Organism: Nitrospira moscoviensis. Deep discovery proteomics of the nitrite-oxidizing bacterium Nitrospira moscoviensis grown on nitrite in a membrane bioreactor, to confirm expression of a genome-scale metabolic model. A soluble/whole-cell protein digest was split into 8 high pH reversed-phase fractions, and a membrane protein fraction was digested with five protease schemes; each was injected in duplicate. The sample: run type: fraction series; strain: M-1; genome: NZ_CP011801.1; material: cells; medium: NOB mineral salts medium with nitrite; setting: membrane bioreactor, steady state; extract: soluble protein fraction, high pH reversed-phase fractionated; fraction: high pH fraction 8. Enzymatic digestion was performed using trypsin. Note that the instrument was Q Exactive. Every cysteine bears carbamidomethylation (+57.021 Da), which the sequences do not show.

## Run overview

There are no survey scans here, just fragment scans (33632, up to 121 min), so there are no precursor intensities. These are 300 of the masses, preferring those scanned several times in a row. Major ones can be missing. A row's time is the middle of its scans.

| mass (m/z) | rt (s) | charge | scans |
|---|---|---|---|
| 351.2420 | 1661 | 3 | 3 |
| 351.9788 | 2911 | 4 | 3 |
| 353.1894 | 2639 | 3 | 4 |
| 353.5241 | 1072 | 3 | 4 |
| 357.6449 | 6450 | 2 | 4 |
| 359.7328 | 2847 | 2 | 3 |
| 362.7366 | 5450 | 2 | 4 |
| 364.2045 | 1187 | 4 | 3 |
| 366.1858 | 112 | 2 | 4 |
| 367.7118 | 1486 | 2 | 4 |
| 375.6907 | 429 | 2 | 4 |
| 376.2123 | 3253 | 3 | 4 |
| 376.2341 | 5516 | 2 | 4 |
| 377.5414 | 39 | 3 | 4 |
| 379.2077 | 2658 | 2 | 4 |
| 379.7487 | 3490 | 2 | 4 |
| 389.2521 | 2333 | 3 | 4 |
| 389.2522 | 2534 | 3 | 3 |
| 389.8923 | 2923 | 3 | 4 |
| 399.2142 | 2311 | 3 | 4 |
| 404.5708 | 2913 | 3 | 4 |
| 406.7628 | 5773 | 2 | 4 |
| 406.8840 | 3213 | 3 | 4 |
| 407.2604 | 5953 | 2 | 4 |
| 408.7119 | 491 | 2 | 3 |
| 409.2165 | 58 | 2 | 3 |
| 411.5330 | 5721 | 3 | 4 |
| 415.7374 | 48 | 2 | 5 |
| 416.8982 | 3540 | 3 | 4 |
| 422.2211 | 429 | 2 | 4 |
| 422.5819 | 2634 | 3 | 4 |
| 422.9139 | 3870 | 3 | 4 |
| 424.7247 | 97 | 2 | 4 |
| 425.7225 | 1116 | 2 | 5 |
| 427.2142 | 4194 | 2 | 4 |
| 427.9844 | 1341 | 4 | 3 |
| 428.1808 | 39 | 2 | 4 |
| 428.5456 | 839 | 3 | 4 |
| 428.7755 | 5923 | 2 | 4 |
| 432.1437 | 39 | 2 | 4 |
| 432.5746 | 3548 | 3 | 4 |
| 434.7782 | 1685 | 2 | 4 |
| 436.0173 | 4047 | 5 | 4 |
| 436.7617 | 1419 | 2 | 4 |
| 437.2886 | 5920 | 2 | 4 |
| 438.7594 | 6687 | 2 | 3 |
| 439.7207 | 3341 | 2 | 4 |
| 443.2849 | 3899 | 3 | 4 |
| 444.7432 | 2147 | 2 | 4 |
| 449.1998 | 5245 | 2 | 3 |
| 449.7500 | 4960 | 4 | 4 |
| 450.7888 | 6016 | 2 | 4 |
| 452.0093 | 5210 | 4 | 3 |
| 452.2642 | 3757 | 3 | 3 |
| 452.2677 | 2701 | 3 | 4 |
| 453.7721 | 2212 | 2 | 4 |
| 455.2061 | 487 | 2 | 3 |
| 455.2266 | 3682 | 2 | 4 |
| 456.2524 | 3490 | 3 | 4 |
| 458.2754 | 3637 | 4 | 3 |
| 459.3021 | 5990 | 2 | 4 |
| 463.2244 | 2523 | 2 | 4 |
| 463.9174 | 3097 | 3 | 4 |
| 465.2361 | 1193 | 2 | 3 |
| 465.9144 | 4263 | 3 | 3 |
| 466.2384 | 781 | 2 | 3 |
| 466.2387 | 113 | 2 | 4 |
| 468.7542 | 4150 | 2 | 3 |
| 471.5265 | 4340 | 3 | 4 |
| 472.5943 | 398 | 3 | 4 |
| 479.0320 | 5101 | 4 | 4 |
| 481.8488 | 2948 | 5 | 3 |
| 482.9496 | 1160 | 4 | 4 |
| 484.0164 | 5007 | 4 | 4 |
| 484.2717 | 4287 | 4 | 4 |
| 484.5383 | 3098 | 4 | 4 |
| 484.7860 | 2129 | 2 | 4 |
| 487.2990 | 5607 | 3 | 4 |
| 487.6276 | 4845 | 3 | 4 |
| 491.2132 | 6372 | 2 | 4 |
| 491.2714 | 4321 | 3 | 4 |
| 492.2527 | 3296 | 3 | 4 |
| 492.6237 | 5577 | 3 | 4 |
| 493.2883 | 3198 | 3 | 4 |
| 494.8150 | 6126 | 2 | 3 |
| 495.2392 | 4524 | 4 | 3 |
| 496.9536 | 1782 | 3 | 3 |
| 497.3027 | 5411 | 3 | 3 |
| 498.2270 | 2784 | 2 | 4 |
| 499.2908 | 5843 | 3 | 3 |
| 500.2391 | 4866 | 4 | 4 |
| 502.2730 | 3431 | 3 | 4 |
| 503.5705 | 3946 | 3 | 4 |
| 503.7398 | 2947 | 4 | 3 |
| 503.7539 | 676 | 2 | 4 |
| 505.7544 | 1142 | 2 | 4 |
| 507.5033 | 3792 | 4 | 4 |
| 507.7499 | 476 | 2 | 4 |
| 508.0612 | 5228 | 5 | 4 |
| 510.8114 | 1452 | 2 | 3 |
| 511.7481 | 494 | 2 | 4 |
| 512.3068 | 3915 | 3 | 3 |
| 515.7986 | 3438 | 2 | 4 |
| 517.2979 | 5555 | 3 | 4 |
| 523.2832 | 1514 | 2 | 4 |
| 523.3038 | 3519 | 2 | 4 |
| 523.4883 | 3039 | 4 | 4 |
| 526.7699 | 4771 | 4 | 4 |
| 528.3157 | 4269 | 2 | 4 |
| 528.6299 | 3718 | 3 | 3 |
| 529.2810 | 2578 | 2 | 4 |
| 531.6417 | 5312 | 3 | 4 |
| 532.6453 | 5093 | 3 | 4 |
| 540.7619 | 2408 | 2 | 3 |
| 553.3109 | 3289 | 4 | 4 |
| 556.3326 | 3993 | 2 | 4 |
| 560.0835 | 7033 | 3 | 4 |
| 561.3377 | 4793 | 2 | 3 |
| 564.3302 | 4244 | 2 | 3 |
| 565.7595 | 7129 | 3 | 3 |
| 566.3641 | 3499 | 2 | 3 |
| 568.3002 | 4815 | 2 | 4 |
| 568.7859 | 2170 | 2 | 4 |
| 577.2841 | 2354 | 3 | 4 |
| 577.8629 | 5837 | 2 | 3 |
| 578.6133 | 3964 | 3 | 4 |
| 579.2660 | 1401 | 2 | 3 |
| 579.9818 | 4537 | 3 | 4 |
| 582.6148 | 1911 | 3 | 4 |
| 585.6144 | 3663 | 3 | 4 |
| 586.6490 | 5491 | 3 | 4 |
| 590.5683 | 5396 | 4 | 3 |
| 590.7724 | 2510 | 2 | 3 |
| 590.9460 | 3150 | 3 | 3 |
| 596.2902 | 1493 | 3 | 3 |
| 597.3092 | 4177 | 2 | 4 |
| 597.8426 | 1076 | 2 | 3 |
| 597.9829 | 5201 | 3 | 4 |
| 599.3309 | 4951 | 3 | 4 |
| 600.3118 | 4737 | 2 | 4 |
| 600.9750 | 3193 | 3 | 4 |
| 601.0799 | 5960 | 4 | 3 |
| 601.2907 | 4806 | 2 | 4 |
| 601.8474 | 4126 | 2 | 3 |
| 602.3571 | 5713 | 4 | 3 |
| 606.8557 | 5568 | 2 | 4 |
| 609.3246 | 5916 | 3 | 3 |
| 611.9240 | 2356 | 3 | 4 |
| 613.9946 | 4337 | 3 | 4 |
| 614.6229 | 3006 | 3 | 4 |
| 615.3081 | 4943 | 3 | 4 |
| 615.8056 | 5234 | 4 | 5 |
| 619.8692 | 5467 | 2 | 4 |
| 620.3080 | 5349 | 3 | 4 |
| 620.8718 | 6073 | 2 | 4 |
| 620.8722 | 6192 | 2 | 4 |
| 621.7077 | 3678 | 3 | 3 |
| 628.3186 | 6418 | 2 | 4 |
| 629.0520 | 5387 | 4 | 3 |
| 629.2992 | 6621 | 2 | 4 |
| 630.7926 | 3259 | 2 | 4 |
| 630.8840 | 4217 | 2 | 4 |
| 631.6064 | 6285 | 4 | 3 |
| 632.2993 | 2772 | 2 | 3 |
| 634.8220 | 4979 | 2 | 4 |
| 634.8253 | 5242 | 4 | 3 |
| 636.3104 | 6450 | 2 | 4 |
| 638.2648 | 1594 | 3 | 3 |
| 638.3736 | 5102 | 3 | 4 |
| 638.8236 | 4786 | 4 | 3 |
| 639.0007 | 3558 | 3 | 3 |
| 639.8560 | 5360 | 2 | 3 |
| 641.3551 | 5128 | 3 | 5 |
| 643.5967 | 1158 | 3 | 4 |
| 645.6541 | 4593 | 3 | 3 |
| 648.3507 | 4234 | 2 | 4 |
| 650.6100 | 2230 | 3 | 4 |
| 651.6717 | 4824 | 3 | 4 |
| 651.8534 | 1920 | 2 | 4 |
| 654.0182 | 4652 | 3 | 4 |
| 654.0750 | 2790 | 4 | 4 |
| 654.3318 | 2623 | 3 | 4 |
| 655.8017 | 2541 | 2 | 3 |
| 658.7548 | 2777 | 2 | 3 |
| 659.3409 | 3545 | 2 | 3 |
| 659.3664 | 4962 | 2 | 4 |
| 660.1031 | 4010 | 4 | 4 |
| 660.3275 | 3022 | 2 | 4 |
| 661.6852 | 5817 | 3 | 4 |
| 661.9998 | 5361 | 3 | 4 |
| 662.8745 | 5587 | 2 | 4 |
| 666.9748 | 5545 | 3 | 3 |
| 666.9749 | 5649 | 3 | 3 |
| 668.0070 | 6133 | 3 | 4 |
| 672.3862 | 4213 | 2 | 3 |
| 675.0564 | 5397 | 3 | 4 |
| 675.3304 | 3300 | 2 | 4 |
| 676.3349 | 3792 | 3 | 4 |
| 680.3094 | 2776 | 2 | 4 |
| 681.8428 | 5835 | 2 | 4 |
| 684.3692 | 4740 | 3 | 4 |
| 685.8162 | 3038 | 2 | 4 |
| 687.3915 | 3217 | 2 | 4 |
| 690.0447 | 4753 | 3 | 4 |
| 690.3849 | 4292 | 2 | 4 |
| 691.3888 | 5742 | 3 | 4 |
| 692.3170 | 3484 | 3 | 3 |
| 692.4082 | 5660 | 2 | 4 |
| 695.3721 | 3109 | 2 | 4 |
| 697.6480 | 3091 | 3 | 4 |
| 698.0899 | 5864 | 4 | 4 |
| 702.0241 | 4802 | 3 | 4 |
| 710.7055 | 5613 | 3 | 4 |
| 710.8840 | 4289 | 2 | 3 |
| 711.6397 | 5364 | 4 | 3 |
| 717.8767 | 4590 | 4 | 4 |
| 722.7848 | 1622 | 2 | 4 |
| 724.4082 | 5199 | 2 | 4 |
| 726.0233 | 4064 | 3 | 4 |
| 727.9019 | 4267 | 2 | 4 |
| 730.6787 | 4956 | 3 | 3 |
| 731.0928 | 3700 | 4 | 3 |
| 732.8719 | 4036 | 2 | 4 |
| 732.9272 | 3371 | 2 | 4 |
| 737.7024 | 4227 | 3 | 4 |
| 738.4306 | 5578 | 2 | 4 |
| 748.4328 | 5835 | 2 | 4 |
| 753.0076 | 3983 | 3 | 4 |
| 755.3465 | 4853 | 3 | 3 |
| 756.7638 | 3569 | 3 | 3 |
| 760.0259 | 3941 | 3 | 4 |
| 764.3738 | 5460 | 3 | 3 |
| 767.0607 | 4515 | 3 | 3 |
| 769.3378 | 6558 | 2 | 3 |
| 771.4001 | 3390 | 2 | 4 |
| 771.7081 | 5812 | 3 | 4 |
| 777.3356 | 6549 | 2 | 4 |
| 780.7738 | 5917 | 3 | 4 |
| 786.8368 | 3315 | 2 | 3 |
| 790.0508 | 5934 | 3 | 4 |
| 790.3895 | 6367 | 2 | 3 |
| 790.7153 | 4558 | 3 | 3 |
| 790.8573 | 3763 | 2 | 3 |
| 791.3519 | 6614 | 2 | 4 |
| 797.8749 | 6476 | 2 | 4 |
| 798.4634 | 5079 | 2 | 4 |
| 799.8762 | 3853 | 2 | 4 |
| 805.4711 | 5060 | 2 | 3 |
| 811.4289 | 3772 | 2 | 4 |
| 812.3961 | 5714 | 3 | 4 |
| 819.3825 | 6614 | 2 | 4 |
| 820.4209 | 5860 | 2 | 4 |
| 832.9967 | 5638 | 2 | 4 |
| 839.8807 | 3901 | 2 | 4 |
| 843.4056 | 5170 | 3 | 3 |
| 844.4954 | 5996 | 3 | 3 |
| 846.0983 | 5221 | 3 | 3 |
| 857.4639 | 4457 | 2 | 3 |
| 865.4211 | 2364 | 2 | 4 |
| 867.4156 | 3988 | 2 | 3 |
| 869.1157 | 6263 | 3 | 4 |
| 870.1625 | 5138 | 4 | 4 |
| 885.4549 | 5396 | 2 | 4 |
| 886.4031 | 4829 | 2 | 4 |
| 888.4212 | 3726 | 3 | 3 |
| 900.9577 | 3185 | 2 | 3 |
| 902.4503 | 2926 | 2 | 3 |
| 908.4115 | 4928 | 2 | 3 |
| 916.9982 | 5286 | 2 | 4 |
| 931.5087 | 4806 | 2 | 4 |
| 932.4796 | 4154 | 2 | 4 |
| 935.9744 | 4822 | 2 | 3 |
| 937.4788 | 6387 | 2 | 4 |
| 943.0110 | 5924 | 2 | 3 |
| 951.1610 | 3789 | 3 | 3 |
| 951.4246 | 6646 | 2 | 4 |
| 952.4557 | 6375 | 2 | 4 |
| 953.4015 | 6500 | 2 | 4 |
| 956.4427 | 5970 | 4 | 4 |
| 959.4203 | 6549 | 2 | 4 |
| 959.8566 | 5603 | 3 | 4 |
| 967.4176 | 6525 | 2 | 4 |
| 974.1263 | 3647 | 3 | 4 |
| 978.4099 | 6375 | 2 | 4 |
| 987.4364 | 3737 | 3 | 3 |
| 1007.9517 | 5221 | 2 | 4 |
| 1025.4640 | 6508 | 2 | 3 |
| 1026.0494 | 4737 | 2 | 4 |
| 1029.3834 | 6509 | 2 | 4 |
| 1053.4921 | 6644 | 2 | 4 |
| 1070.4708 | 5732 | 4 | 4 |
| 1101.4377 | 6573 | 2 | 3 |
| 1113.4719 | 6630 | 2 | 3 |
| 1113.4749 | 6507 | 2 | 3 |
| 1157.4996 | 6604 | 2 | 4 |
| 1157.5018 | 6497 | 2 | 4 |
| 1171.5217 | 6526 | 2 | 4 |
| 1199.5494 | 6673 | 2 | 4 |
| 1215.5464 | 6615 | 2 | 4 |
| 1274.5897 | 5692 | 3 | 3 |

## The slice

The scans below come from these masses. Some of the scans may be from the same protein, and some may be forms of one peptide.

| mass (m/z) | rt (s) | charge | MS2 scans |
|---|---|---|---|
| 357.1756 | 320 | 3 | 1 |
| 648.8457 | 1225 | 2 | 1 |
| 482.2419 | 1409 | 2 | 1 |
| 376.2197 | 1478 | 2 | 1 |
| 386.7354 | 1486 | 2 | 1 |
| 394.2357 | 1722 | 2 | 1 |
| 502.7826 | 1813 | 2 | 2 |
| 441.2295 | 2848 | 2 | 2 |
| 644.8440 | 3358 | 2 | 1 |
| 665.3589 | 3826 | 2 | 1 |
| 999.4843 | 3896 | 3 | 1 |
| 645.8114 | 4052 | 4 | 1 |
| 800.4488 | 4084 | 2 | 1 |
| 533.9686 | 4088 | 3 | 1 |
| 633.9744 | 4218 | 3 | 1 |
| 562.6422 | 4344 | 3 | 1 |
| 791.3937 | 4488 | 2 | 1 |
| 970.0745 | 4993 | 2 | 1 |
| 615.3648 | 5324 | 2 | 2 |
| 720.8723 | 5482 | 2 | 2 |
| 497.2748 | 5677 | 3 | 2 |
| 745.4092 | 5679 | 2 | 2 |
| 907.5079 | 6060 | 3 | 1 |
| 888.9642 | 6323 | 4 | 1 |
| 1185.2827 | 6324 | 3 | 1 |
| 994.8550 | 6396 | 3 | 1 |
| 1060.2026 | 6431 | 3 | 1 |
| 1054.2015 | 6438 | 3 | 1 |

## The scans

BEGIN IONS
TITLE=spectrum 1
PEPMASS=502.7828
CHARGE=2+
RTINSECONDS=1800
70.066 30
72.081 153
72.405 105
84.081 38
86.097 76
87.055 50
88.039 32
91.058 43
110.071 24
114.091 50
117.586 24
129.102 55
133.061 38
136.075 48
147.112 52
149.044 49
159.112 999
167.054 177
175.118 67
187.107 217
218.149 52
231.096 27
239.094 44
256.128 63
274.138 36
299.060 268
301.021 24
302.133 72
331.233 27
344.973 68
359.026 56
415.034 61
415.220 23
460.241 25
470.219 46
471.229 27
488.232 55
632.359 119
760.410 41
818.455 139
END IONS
Top candidate: SVSVTEAIAK [firm]
From: Aspartokinase (lysC, A0A0K2GIY5)
What each peak is:
72.081 Imm-V
84.081 Imm-K-NH3
86.097 Imm-L/I
129.102 y1-H2O
147.112 y1
159.112 a2
187.107 b2
218.149 y2
231.096 int TE
256.128 b3-H2O
274.138 b3
302.133 int TEA
331.233 y3
415.220 int TEAI
632.359 y6
818.455 y8

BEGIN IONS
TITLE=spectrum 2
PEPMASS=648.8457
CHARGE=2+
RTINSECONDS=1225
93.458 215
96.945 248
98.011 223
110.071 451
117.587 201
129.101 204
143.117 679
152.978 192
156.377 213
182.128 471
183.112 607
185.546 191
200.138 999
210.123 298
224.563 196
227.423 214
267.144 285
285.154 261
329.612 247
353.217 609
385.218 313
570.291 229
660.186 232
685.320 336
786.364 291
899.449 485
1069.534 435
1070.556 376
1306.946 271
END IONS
Top candidate: QVGIITDNAHTK [firm]
From: Aspartokinase (lysC, A0A0K2GIY5)
What each peak is:
110.071 Imm-H
129.101 y1-H2O
200.138 a2
210.123 b2-H2O
267.144 b3-H2O
285.154 b3
385.218 y3
570.291 y5
685.320 y6
786.364 y7
899.449 y8

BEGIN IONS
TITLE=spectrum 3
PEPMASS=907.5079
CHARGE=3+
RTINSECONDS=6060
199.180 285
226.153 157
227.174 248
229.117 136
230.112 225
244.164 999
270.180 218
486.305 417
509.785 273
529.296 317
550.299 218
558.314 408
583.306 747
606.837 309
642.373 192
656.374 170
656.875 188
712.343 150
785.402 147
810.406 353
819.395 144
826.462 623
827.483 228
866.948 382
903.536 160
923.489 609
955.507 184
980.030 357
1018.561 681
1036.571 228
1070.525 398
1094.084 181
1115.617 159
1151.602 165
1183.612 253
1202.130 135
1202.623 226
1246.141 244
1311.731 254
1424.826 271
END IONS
Top candidate: VGLAQALLHDPPVLILDEPTVGLDPK [firm]
From: ABC-type transport system, ATPase component (NITMOv2_1175, A0A0K2G9F7)
What each peak is:
199.180 int LL-CO
226.153 y2-H2O
227.174 int LL
229.117 int LD
244.164 y2
270.180 b3
509.785 b10++
529.296 y5
558.314 b11++
583.306 y11-H2O++
606.837 b12++
656.374 b13++
656.875 b13++ M+1
826.462 y8
903.536 b9
955.507 y9
1018.561 b10
1070.525 y10
1115.617 b11
1183.612 y11
1311.731 b13
1424.826 b14

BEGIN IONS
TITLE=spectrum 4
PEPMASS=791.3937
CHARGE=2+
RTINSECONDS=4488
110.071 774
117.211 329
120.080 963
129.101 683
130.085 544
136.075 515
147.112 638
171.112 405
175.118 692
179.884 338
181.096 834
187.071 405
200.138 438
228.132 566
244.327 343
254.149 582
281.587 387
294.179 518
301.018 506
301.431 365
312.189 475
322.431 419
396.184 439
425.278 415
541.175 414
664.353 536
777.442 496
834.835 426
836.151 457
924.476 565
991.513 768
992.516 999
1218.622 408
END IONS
Top candidate: EGINIMM(+15.99)ISTSEIK [fair] / EGINIM(+15.99)MISTSEIK [speculative]
The site of the modification is ambiguous.
From: Aspartokinase (lysC, A0A0K2GIY5)
What each peak is for the first candidate:
129.101 y1-H2O
130.085 y1-NH3
147.112 y1
187.071 b2
396.184 b4-H2O
664.353 y6
777.442 y7
924.476 y8
991.513 y9-CH4SO

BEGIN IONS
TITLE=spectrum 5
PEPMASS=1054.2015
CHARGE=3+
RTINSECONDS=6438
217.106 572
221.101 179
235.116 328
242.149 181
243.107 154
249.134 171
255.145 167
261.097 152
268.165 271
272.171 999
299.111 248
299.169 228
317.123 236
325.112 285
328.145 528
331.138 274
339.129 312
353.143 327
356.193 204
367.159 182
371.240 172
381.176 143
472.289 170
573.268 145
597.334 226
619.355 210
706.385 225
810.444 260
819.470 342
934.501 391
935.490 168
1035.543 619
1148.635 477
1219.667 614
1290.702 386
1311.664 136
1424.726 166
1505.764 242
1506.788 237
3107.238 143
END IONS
Top candidate: VAQANINVDMIIQNMSQAALTDLSFTVPR [firm]
From: Aspartokinase (lysC, A0A0K2GIY5)
What each peak is:
242.149 int IQ
243.107 int QN
255.145 y2-NH3
272.171 y2
299.169 b3
356.193 int IQN
371.240 y3
472.289 y4
597.334 b6
619.355 y5
706.385 y6
810.444 b8
819.470 y7
934.501 y8
1035.543 y9
1148.635 y10
1219.667 y11
1290.702 y12

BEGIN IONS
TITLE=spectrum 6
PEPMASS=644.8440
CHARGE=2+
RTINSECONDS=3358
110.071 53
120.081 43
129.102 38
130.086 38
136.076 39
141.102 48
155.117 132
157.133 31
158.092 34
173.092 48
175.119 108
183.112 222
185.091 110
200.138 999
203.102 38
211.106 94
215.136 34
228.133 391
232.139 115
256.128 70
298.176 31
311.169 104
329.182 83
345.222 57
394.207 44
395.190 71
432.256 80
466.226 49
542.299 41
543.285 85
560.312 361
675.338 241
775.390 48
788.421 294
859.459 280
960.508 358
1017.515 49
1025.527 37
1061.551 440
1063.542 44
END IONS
Top candidate: NLTTALDQSIGR [firm]
From: ABC-type transport system, ATPase component (NITMOv2_1175, A0A0K2G9F7)
What each peak is:
158.092 y1-NH3
173.092 int TA
175.119 y1
185.091 int TT-H2O
200.138 a2
203.102 int TT
211.106 b2-NH3
215.136 int LT
228.133 b2
232.139 y2
311.169 b3-H2O
329.182 b3
345.222 y3
432.256 y4
542.299 y5-H2O
543.285 y5-NH3
560.312 y5
675.338 y6
788.421 y7
859.459 y8
960.508 y9
1061.551 y10

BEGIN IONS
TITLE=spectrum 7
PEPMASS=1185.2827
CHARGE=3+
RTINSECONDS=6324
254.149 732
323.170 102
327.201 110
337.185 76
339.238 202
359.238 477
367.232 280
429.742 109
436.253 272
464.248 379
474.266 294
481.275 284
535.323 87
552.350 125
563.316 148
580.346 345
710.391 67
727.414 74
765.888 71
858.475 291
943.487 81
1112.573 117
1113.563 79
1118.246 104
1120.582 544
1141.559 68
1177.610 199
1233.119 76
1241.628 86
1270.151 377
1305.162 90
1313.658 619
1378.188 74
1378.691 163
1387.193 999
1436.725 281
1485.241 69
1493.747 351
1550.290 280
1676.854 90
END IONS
Top candidate: SIPGVLNVFSGQNPGTVLIECVLGQDLRDDIAR at M+1 [good]
From: ABC-type transport system, ATPase component (NITMOv2_1175, A0A0K2G9F7)
What each peak is:
254.149 int PGV
327.201 int VLN
337.185 b4-H2O
359.238 y3
367.232 int IPGV
429.742 y7++
436.253 b5-H2O
474.266 y4
481.275 int PGVLN
580.346 int PGVLNV
765.888 y13++
858.475 y7
943.487 y16++
1118.246 y31+++
1120.582 y20++
1141.559 y10-NH3
1177.610 y21++
1233.119 y22-NH3++
1241.628 y22++
1270.151 y23++
1313.658 y24++
1378.188 y25-H2O++
1378.691 y25-NH3++
1387.193 y25++
1436.725 y26++
1485.241 y27-NH3++
1493.747 y27++
1550.290 y28++
1676.854 y31++

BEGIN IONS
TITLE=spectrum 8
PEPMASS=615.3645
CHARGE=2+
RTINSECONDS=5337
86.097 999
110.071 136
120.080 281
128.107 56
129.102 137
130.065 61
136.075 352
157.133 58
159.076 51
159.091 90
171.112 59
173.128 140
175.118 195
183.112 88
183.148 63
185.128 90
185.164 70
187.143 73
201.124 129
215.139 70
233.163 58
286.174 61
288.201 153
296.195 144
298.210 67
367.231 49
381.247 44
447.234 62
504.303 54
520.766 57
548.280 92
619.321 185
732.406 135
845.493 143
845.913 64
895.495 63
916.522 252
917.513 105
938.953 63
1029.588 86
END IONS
Top candidate: VTIALLAMELR [firm]
From: Aspartokinase (lysC, A0A0K2GIY5)
What each peak is:
86.097 Imm-L/I
157.133 int IA-CO
173.128 a2
175.118 y1
183.112 b2-H2O
185.128 int IA
187.143 int TI-CO
201.124 b2
215.139 int TI
286.174 int TIA
288.201 y2
296.195 b3-H2O
298.210 int IAL
367.231 b4-H2O
548.280 y4
619.321 y5
732.406 y6
845.493 y7
916.522 y8

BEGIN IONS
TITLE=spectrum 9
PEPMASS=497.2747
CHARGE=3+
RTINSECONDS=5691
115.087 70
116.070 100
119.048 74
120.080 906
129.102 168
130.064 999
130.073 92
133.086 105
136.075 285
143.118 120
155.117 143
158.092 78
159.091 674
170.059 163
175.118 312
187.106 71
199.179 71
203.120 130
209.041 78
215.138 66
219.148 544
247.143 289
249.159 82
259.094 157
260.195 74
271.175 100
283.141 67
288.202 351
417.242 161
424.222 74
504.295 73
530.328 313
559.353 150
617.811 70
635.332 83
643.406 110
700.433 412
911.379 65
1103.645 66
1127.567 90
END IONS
Top candidate: FVVSNGWGLLELR [firm]
From: ABC-type transport system, ATPase component (NITMOv2_1175, A0A0K2G9F7)
What each peak is:
120.080 Imm-F
158.092 y1-NH3
159.091 Imm-W
175.118 y1
187.106 int VS
219.148 a2
247.143 b2
271.175 y2-NH3
288.202 y2
417.242 y3
530.328 y4
643.406 y5
700.433 y6
1127.567 y10-NH3

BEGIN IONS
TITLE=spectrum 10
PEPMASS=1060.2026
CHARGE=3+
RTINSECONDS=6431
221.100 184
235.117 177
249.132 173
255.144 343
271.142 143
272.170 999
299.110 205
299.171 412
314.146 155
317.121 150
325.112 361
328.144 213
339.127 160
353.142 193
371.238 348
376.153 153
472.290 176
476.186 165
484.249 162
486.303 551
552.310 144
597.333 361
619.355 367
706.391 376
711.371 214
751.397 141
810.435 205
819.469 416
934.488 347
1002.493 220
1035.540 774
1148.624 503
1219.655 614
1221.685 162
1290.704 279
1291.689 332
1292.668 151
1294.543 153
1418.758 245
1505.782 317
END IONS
Top candidate: VAQANINVDM(+15.99)IIQNMSQAALTDLSFTVPR at M+2 [tentative] / VAQANINVDMIIQNM(+15.99)SQAALTDLSFTVPR at M+2 [tentative] / VAQANINVDM(+15.99)IIQN(+0.98)MSQAALTDLSFTVPR at M+1 [speculative]
From: Aspartokinase (lysC, A0A0K2GIY5)
What each peak is for the first candidate:
255.144 y2-NH3
272.170 y2
299.171 b3
314.146 int QAN
371.238 y3
376.153 int DM(+15.99)I
472.290 y4
484.249 b5
597.333 b6
619.355 y5
706.391 y6
711.371 b7
810.435 b8
819.469 y7
934.488 y8
1035.540 y9
1148.624 y10
1219.655 y11
1290.704 y12
1418.758 y13
1505.782 y14

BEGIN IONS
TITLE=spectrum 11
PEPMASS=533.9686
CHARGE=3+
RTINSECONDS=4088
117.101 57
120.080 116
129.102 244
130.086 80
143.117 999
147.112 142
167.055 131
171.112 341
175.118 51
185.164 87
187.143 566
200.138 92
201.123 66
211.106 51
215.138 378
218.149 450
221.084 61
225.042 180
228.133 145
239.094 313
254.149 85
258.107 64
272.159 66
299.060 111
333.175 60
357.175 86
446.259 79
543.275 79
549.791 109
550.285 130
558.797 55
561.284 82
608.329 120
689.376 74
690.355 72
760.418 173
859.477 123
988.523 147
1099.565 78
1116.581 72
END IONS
Top candidate: AVTLVQEVAKDIDAK [firm]
From: Aspartokinase (lysC, A0A0K2GIY5)
What each peak is:
129.102 y1-H2O
130.086 y1-NH3
143.117 a2
147.112 y1
171.112 b2
187.143 int TL-CO
200.138 y2-H2O
201.123 y2-NH3
215.138 int TL
218.149 y2
228.133 int VQ
254.149 b3-H2O
258.107 int QE
272.159 b3
333.175 y3
357.175 int VQE
446.259 y4
543.275 y5-H2O
549.791 y10-H2O++
550.285 y10-NH3++
558.797 y10++
561.284 y5
608.329 y11++
689.376 y6
760.418 y7
859.477 y8
988.523 y9
1099.565 y10-NH3
1116.581 y10

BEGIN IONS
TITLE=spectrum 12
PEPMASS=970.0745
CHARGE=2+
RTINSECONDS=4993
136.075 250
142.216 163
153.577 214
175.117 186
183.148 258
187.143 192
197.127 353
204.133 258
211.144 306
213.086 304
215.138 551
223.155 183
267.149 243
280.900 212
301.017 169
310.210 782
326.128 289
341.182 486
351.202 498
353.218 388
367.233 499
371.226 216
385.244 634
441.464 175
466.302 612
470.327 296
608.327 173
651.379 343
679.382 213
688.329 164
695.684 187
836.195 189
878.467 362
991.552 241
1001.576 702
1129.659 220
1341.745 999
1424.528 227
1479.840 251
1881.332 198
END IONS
Top candidate: ITIIGVPDKPGIAAQIFGK at M+1 [good]
From: Aspartokinase (lysC, A0A0K2GIY5)
What each peak is:
187.143 a2
197.127 b2-H2O
204.133 y2
215.138 b2
310.210 b3-H2O
341.182 int PDK
351.202 y3
367.233 int IGVP
385.244 int TIIG
1001.576 y10
1129.659 y11
1341.745 y13
1479.840 y15-H2O

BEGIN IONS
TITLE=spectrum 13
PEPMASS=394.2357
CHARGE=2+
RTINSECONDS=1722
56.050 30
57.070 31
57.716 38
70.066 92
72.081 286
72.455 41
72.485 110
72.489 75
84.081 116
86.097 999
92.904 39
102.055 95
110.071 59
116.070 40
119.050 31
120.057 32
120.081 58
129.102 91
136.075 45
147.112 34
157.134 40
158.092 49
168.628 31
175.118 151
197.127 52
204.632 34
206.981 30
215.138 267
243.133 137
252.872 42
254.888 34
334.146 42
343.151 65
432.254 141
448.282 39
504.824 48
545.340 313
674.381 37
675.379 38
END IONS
Top candidate: LELGTVR [firm]
From: ABC-type transport system, ATPase component (NITMOv2_1175, A0A0K2G9F7)
What each peak is:
72.081 Imm-V
86.097 Imm-L/I
102.055 Imm-E
158.092 y1-NH3
175.118 y1
215.138 a2
243.133 b2
432.254 y4
545.340 y5
674.381 y6

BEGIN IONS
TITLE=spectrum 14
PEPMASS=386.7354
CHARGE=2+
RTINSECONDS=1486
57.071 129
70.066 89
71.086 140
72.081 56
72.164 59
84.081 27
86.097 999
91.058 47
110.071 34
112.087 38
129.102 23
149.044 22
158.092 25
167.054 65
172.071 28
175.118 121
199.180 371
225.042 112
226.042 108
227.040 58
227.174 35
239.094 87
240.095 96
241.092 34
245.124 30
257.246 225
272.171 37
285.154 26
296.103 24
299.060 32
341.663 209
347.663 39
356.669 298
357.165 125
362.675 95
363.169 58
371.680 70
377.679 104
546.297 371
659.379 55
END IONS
Top candidate: LIGNLSR [good]
From: ABC-type transport system, ATPase component (NITMOv2_1175, A0A0K2G9F7)
What each peak is:
86.097 Imm-L/I
112.087 Imm-R-NH3
158.092 y1-NH3
172.071 int GN
175.118 y1
199.180 a2
227.174 b2
245.124 y2-NH3
285.154 int IGN
546.297 y5
659.379 y6

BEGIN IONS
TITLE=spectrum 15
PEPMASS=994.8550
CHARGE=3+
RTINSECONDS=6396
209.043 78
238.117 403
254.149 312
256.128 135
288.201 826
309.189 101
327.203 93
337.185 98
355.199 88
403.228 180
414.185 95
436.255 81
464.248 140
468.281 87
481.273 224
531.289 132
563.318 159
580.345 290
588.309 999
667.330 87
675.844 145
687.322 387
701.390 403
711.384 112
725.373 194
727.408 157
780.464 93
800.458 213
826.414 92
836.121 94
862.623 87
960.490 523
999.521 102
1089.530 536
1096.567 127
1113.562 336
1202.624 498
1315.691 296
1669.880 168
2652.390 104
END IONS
Top candidate: SIPGVLNVFSGQNPGTVLIECVLGQDLR [good]
From: ABC-type transport system, ATPase component (NITMOv2_1175, A0A0K2G9F7)
What each peak is:
238.117 int PGT-H2O
254.149 int PGV
256.128 int PGT
288.201 y2
327.203 a4
337.185 b4-H2O
355.199 b4
403.228 y3
436.255 b5-H2O
468.281 int PGTVL
481.273 int PGVLN
531.289 y4
580.345 int PGVLNV
588.309 y5
701.390 y6
780.464 b8
800.458 y7
960.490 y8
1089.530 y9
1202.624 y10
1315.691 y11
1669.880 y15

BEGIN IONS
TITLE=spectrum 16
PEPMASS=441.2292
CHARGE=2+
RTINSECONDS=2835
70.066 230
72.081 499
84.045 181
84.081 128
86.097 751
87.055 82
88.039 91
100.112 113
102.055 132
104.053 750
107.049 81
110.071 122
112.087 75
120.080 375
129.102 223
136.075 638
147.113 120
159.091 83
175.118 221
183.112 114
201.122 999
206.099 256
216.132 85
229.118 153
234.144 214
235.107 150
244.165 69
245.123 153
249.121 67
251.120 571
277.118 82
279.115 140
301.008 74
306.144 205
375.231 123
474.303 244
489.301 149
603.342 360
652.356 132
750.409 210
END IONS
Top candidate: MFEVLSR [firm]
From: Aspartokinase (lysC, A0A0K2GIY5)
What each peak is:
72.081 Imm-V
84.045 Imm-E-H2O
86.097 Imm-L/I
102.055 Imm-E
104.053 Imm-M
112.087 Imm-R-NH3
120.080 Imm-F
175.118 y1
183.112 int LS-H2O
201.122 int LS
229.118 int EV
245.123 y2-NH3
249.121 int FE-CO
251.120 a2
277.118 int FE
279.115 b2
375.231 y3
474.303 y4
603.342 y5
750.409 y6

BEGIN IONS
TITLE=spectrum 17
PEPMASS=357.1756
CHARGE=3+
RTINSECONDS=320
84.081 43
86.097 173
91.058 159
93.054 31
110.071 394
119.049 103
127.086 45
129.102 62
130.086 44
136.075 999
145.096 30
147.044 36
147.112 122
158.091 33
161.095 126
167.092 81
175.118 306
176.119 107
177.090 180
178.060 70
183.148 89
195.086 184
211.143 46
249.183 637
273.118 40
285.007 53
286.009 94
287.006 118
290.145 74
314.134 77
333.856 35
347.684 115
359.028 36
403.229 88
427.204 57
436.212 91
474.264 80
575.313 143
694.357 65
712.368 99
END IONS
Top candidate: YGHHTAIDR [firm]
From: ABC-type transport system, ATPase component (NITMOv2_1175, A0A0K2G9F7)
What each peak is:
86.097 Imm-L/I
110.071 Imm-H
136.075 Imm-Y
158.091 y1-NH3
167.092 int GH-CO
175.118 y1
195.086 int GH
273.118 y2-NH3
290.145 y2
347.684 y6-H2O++
403.229 y3
474.264 y4
575.313 y5
694.357 y6-H2O
712.368 y6

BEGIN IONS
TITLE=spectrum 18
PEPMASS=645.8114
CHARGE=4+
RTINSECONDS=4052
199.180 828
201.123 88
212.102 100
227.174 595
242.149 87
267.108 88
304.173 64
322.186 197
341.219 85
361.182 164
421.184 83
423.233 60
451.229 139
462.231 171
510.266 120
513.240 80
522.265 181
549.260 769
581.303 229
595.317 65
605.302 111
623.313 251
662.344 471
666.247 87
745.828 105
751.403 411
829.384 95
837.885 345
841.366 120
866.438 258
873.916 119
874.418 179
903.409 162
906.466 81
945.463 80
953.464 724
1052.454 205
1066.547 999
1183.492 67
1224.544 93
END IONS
Top candidate: LAHEATPNPDDRELDMLLSTGER [firm]
From: Aspartokinase (lysC, A0A0K2GIY5)
What each peak is:
304.173 b3-H2O
322.186 b3
361.182 y3
423.233 a4
451.229 b4
462.231 y4
522.265 b5
549.260 y5
595.317 a6
605.302 b6-H2O
623.313 b6
662.344 y6
837.885 b15++
873.916 y15++
874.418 y15++ M+1
903.409 b16++
906.466 y8

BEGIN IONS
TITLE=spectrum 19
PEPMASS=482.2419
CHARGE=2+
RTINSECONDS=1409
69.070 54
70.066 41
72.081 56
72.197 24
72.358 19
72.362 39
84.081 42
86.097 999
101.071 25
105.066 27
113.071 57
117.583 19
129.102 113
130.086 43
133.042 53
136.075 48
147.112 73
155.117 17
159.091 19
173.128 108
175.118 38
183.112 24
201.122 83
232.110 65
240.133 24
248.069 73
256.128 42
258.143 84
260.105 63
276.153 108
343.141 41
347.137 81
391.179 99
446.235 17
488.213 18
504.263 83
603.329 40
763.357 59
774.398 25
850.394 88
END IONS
Top candidate: ISCVIDEK [firm]
From: Aspartokinase (lysC, A0A0K2GIY5)
What each peak is:
72.081 Imm-V
84.081 Imm-K-NH3
86.097 Imm-L/I
129.102 y1-H2O
130.086 y1-NH3
133.042 Imm-C(cam)
147.112 y1
173.128 a2
183.112 b2-H2O
201.122 b2
232.110 int CV-CO
248.069 int SC
258.143 y2-H2O
260.105 int CV
276.153 y2
343.141 b3-H2O
347.137 int SCV
391.179 y3
488.213 int CVID
504.263 y4
603.329 y5
763.357 y6
850.394 y7

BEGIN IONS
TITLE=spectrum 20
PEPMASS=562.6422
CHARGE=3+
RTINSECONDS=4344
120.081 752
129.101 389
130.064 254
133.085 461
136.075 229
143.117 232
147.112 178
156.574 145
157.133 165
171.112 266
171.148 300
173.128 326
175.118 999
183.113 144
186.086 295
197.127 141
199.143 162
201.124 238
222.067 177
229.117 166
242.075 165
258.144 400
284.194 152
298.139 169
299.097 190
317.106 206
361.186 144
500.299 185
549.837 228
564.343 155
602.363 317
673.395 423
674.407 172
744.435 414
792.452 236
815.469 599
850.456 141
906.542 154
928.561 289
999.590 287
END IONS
Top candidate: GGSDLSAVALAAALKADR [firm]
From: Aspartokinase (lysC, A0A0K2GIY5)
What each peak is:
175.118 y1
258.144 int SAV
284.194 int VAL
299.097 b4-H2O
317.106 b4
361.186 y3
500.299 y10++
549.837 y11++
602.363 y5
673.395 y6
744.435 y7
815.469 y8
928.561 y9
999.590 y10

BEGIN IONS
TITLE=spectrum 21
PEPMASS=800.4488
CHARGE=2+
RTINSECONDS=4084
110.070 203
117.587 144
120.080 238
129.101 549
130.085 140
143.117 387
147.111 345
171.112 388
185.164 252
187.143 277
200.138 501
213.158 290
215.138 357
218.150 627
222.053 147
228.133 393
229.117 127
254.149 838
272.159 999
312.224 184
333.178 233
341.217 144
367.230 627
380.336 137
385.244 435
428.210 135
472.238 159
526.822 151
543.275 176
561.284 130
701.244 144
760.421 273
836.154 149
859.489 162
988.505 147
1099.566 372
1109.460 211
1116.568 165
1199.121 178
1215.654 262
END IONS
Same neutral mass as scan 11, at another charge and at about the same time. Recurring here: that scan's b3, y1, y2, y3, y5, y7, y8 and y10.
Top candidate: AVTLVQEVAKDIDAK [firm]
From: Aspartokinase (lysC, A0A0K2GIY5)
What each peak is:
129.101 y1-H2O
130.085 y1-NH3
143.117 a2
147.111 y1
171.112 b2
185.164 int LV-CO
187.143 int TL-CO
200.138 y2-H2O
213.158 int LV
215.138 int TL
218.150 y2
228.133 int VQ
229.117 int EV
254.149 b3-H2O
272.159 b3
333.178 y3
341.217 int LVQ
367.230 b4-H2O
385.244 b4
428.210 int QEVA
472.238 int KDID
543.275 y5-H2O
561.284 y5
760.421 y7
859.489 y8
1099.566 y10-NH3
1116.568 y10
1215.654 y11

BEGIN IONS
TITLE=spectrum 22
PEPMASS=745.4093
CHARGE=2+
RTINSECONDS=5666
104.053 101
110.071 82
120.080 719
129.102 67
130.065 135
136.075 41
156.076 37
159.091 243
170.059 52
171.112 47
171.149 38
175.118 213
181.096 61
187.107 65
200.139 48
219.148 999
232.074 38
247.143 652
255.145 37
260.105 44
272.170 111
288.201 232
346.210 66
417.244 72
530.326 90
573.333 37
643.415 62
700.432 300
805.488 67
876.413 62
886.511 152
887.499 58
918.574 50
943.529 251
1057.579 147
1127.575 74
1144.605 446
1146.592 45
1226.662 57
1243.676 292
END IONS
Same neutral mass as scan 9, in a different charge state and at about the same time. Shared peaks include scan 9's b2, y1, y2, y3, y4, y5 and y6.
Top candidate: FVVSNGWGLLELR [firm]
From: ABC-type transport system, ATPase component (NITMOv2_1175, A0A0K2G9F7)
What each peak is:
120.080 Imm-F
159.091 Imm-W
171.112 int GL
175.118 y1
187.107 int VS
219.148 a2
247.143 b2
288.201 y2
346.210 b3
417.244 y3
530.326 y4
643.415 y5
700.432 y6
886.511 y7
943.529 y8
1057.579 y9
1127.575 y10-NH3
1144.605 y10
1243.676 y11

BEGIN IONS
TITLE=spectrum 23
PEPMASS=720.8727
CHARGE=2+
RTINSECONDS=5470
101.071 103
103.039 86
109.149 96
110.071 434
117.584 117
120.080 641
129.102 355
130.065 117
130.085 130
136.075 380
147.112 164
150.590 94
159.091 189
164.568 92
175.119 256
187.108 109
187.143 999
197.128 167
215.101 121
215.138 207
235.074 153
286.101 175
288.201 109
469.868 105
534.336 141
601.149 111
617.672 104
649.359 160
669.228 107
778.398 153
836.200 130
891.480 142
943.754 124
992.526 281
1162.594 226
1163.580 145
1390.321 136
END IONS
Top candidate: TISM(+15.99)TLEDVFLR [firm]
From: ABC-type transport system, ATPase component (NITMOv2_1175, A0A0K2G9F7)
What each peak is:
120.080 Imm-F
175.119 y1
187.143 a2
197.128 b2-H2O
215.101 int DV
215.138 b2
235.074 int SM(+15.99)
288.201 y2
534.336 y4
649.359 y5
778.398 y6
891.480 y7
992.526 y8
1162.594 y10-CH4SO

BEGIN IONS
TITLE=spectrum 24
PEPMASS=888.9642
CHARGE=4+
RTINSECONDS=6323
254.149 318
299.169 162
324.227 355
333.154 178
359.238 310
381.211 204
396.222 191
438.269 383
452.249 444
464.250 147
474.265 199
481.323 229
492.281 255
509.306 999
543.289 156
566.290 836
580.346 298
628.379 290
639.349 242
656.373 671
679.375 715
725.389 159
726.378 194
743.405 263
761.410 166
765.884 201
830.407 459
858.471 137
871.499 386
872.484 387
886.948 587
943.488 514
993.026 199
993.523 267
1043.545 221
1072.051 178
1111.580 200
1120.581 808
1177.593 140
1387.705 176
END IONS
Top candidate: SIPGVLNVFSGQNPGTVLIECVLGQDLRDDIAR [good]
From: ABC-type transport system, ATPase component (NITMOv2_1175, A0A0K2G9F7)
What each peak is:
254.149 int PGV
299.169 int LGQ
359.238 y3
474.265 y4
580.346 int PGVLNV
765.884 y13++
830.407 y14++
858.471 y7
886.948 y15++
943.488 y16++
993.026 y17++
993.523 y17++ M+1
1043.545 y18++
1072.051 y19++
1111.580 y20-H2O++
1120.581 y20++
1177.593 y21++

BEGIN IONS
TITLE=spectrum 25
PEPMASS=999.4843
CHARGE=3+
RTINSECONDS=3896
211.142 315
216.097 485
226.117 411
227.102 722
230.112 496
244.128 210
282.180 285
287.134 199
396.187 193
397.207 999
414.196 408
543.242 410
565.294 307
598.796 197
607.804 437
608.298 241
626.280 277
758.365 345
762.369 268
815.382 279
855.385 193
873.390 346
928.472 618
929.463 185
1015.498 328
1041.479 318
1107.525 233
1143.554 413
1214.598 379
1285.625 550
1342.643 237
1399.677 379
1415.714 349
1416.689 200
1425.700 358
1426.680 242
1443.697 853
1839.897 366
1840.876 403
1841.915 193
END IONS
Top candidate: LTREEEGLSQAAGTPLADPAPTSQETTQP at M+1 [good]
From: ABC-type transport system, ATPase component (NITMOv2_1175, A0A0K2G9F7)
What each peak is:
211.142 int PL
216.097 int SQ
226.117 y2-H2O
227.102 y2-NH3
230.112 int TQ
244.128 y2
282.180 int PLA
287.134 int SQA
397.207 int PLAD
414.196 int PTSQ
565.294 int PLADPA
598.796 b11-H2O++
607.804 b11++
758.365 b6
762.369 b15-NH3++
815.382 b7
873.390 y8-H2O
928.472 b8
1015.498 b9
1041.479 y10-H2O
1143.554 b10
1214.598 b11
1285.625 b12
1342.643 b13
1425.700 b14-H2O
1426.680 b14-NH3
1443.697 b14
1839.897 b18

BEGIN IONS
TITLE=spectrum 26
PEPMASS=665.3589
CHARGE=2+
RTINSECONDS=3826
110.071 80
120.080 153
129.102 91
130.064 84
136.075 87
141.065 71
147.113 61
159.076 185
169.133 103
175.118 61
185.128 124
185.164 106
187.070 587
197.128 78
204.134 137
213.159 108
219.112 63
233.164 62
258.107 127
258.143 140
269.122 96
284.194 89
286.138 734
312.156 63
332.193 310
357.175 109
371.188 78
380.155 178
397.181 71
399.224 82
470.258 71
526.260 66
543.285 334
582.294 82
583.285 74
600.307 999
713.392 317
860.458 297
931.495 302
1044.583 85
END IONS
Top candidate: GEVLAFLGPNGAGK [firm]
From: ABC-type transport system, ATPase component (NITMOv2_1175, A0A0K2G9F7)
What each peak is:
120.080 Imm-F
129.102 y1-H2O
147.113 y1
159.076 a2
185.128 int LA
185.164 int VL-CO
187.070 b2
204.134 y2
213.159 int VL
219.112 int AF
258.143 a3
269.122 int GPN
284.194 int VLA
286.138 b3
332.193 y4
397.181 int PNGAG
399.224 b4
470.258 b5
526.260 y6-NH3
543.285 y6
583.285 y7-NH3
600.307 y7
713.392 y8
860.458 y9
931.495 y10
1044.583 y11

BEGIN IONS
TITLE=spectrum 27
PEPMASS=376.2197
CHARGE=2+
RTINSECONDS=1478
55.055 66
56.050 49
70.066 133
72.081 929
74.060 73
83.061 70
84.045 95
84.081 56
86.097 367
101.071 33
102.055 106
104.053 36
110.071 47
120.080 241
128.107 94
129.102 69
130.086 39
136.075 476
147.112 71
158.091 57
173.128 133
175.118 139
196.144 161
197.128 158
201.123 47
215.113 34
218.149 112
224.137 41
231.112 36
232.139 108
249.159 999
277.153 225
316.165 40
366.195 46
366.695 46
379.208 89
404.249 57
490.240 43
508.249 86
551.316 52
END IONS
Top candidate: VTFSVAK [firm]
From: ABC-type transport system, ATPase component (NITMOv2_1175, A0A0K2G9F7)
What each peak is:
72.081 Imm-V
74.060 Imm-T
84.081 Imm-K-NH3
120.080 Imm-F
129.102 y1-H2O
130.086 y1-NH3
147.112 y1
173.128 a2
201.123 b2
218.149 y2
404.249 y4
551.316 y5

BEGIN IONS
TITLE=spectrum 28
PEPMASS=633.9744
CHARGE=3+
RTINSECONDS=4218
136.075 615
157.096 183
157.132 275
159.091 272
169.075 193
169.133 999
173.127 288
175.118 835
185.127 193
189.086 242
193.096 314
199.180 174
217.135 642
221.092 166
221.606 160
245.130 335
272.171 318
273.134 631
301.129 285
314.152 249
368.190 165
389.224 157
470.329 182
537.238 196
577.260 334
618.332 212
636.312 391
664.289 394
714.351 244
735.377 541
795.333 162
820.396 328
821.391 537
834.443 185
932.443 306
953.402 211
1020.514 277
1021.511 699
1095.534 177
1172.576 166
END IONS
Top candidate: DGHQVVVVLSAMSGETDR [firm]
From: Aspartokinase (lysC, A0A0K2GIY5)
What each peak is:
175.118 y1
368.190 b7++
537.238 b5
577.260 y5
636.312 b6
664.289 y6
735.377 b7
795.333 y7
834.443 b8
953.402 y9

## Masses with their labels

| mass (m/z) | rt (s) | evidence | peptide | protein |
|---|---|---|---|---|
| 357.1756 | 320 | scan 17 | YGHHTAIDR | ABC-type transport system, ATPase component (A0A0K2G9F7) |
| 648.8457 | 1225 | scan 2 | QVGIITDNAHTK | lysC |
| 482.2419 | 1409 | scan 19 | ISCVIDEK | lysC |
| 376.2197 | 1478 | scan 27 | VTFSVAK | ABC-type transport system, ATPase component (A0A0K2G9F7) |
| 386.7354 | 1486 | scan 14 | LIGNLSR | ABC-type transport system, ATPase component (A0A0K2G9F7) |
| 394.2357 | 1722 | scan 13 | LELGTVR | ABC-type transport system, ATPase component (A0A0K2G9F7) |
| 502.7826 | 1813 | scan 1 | SVSVTEAIAK | lysC |
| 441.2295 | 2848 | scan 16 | MFEVLSR | lysC |
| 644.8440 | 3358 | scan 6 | NLTTALDQSIGR | ABC-type transport system, ATPase component (A0A0K2G9F7) |
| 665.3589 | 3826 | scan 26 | GEVLAFLGPNGAGK | ABC-type transport system, ATPase component (A0A0K2G9F7) |
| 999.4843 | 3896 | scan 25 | LTREEEGLSQAAGTPLADPAPTSQETTQP at M+1 | ABC-type transport system, ATPase component (A0A0K2G9F7) |
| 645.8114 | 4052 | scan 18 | LAHEATPNPDDRELDMLLSTGER | lysC |
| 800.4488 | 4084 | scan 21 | AVTLVQEVAKDIDAK | lysC |
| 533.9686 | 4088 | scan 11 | AVTLVQEVAKDIDAK | lysC |
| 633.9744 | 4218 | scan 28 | DGHQVVVVLSAMSGETDR | lysC |
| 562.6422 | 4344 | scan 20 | GGSDLSAVALAAALKADR | lysC |
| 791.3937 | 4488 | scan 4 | EGINIMM(+15.99)ISTSEIK (site uncertain) | lysC |
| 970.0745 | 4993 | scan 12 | ITIIGVPDKPGIAAQIFGK at M+1 | lysC |
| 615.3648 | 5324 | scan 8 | VTIALLAMELR | lysC |
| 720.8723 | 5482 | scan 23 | TISM(+15.99)TLEDVFLR | ABC-type transport system, ATPase component (A0A0K2G9F7) |
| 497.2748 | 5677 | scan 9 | FVVSNGWGLLELR | ABC-type transport system, ATPase component (A0A0K2G9F7) |
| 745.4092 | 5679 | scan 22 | FVVSNGWGLLELR | ABC-type transport system, ATPase component (A0A0K2G9F7) |
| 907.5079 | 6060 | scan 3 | VGLAQALLHDPPVLILDEPTVGLDPK | ABC-type transport system, ATPase component (A0A0K2G9F7) |
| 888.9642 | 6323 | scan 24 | SIPGVLNVFSGQNPGTVLIECVLGQDLRDDIAR | ABC-type transport system, ATPase component (A0A0K2G9F7) |
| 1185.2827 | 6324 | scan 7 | SIPGVLNVFSGQNPGTVLIECVLGQDLRDDIAR at M+1 | ABC-type transport system, ATPase component (A0A0K2G9F7) |
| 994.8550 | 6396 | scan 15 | SIPGVLNVFSGQNPGTVLIECVLGQDLR | ABC-type transport system, ATPase component (A0A0K2G9F7) |
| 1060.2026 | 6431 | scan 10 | VAQANINVDM(+15.99)IIQNMSQAALTDLSFTVPR at M+2 (modification uncertain) | lysC |
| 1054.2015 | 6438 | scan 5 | VAQANINVDMIIQNMSQAALTDLSFTVPR | lysC |

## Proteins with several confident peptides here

- Scans 1, 2, 4, 5, 8, 10, 11, 12, 16, 18, 19, 20, 21 and 28: 12 peptides of Aspartokinase (lysC, A0A0K2GIY5). These scans cover residues 32-49, 53-86, 99-110, 151-168, 264-311, 317-341 and 359-387 of its 406 residues.
- Scans 3, 6, 7, 9, 13, 14, 15, 17, 22, 23, 24, 25, 26 and 27: 12 peptides of ABC-type transport system, ATPase component (NITMOv2_1175, A0A0K2G9F7). These scans cover residues 11-40, 108-126, 129-135, 141-166 and 245-331 of its 331 residues.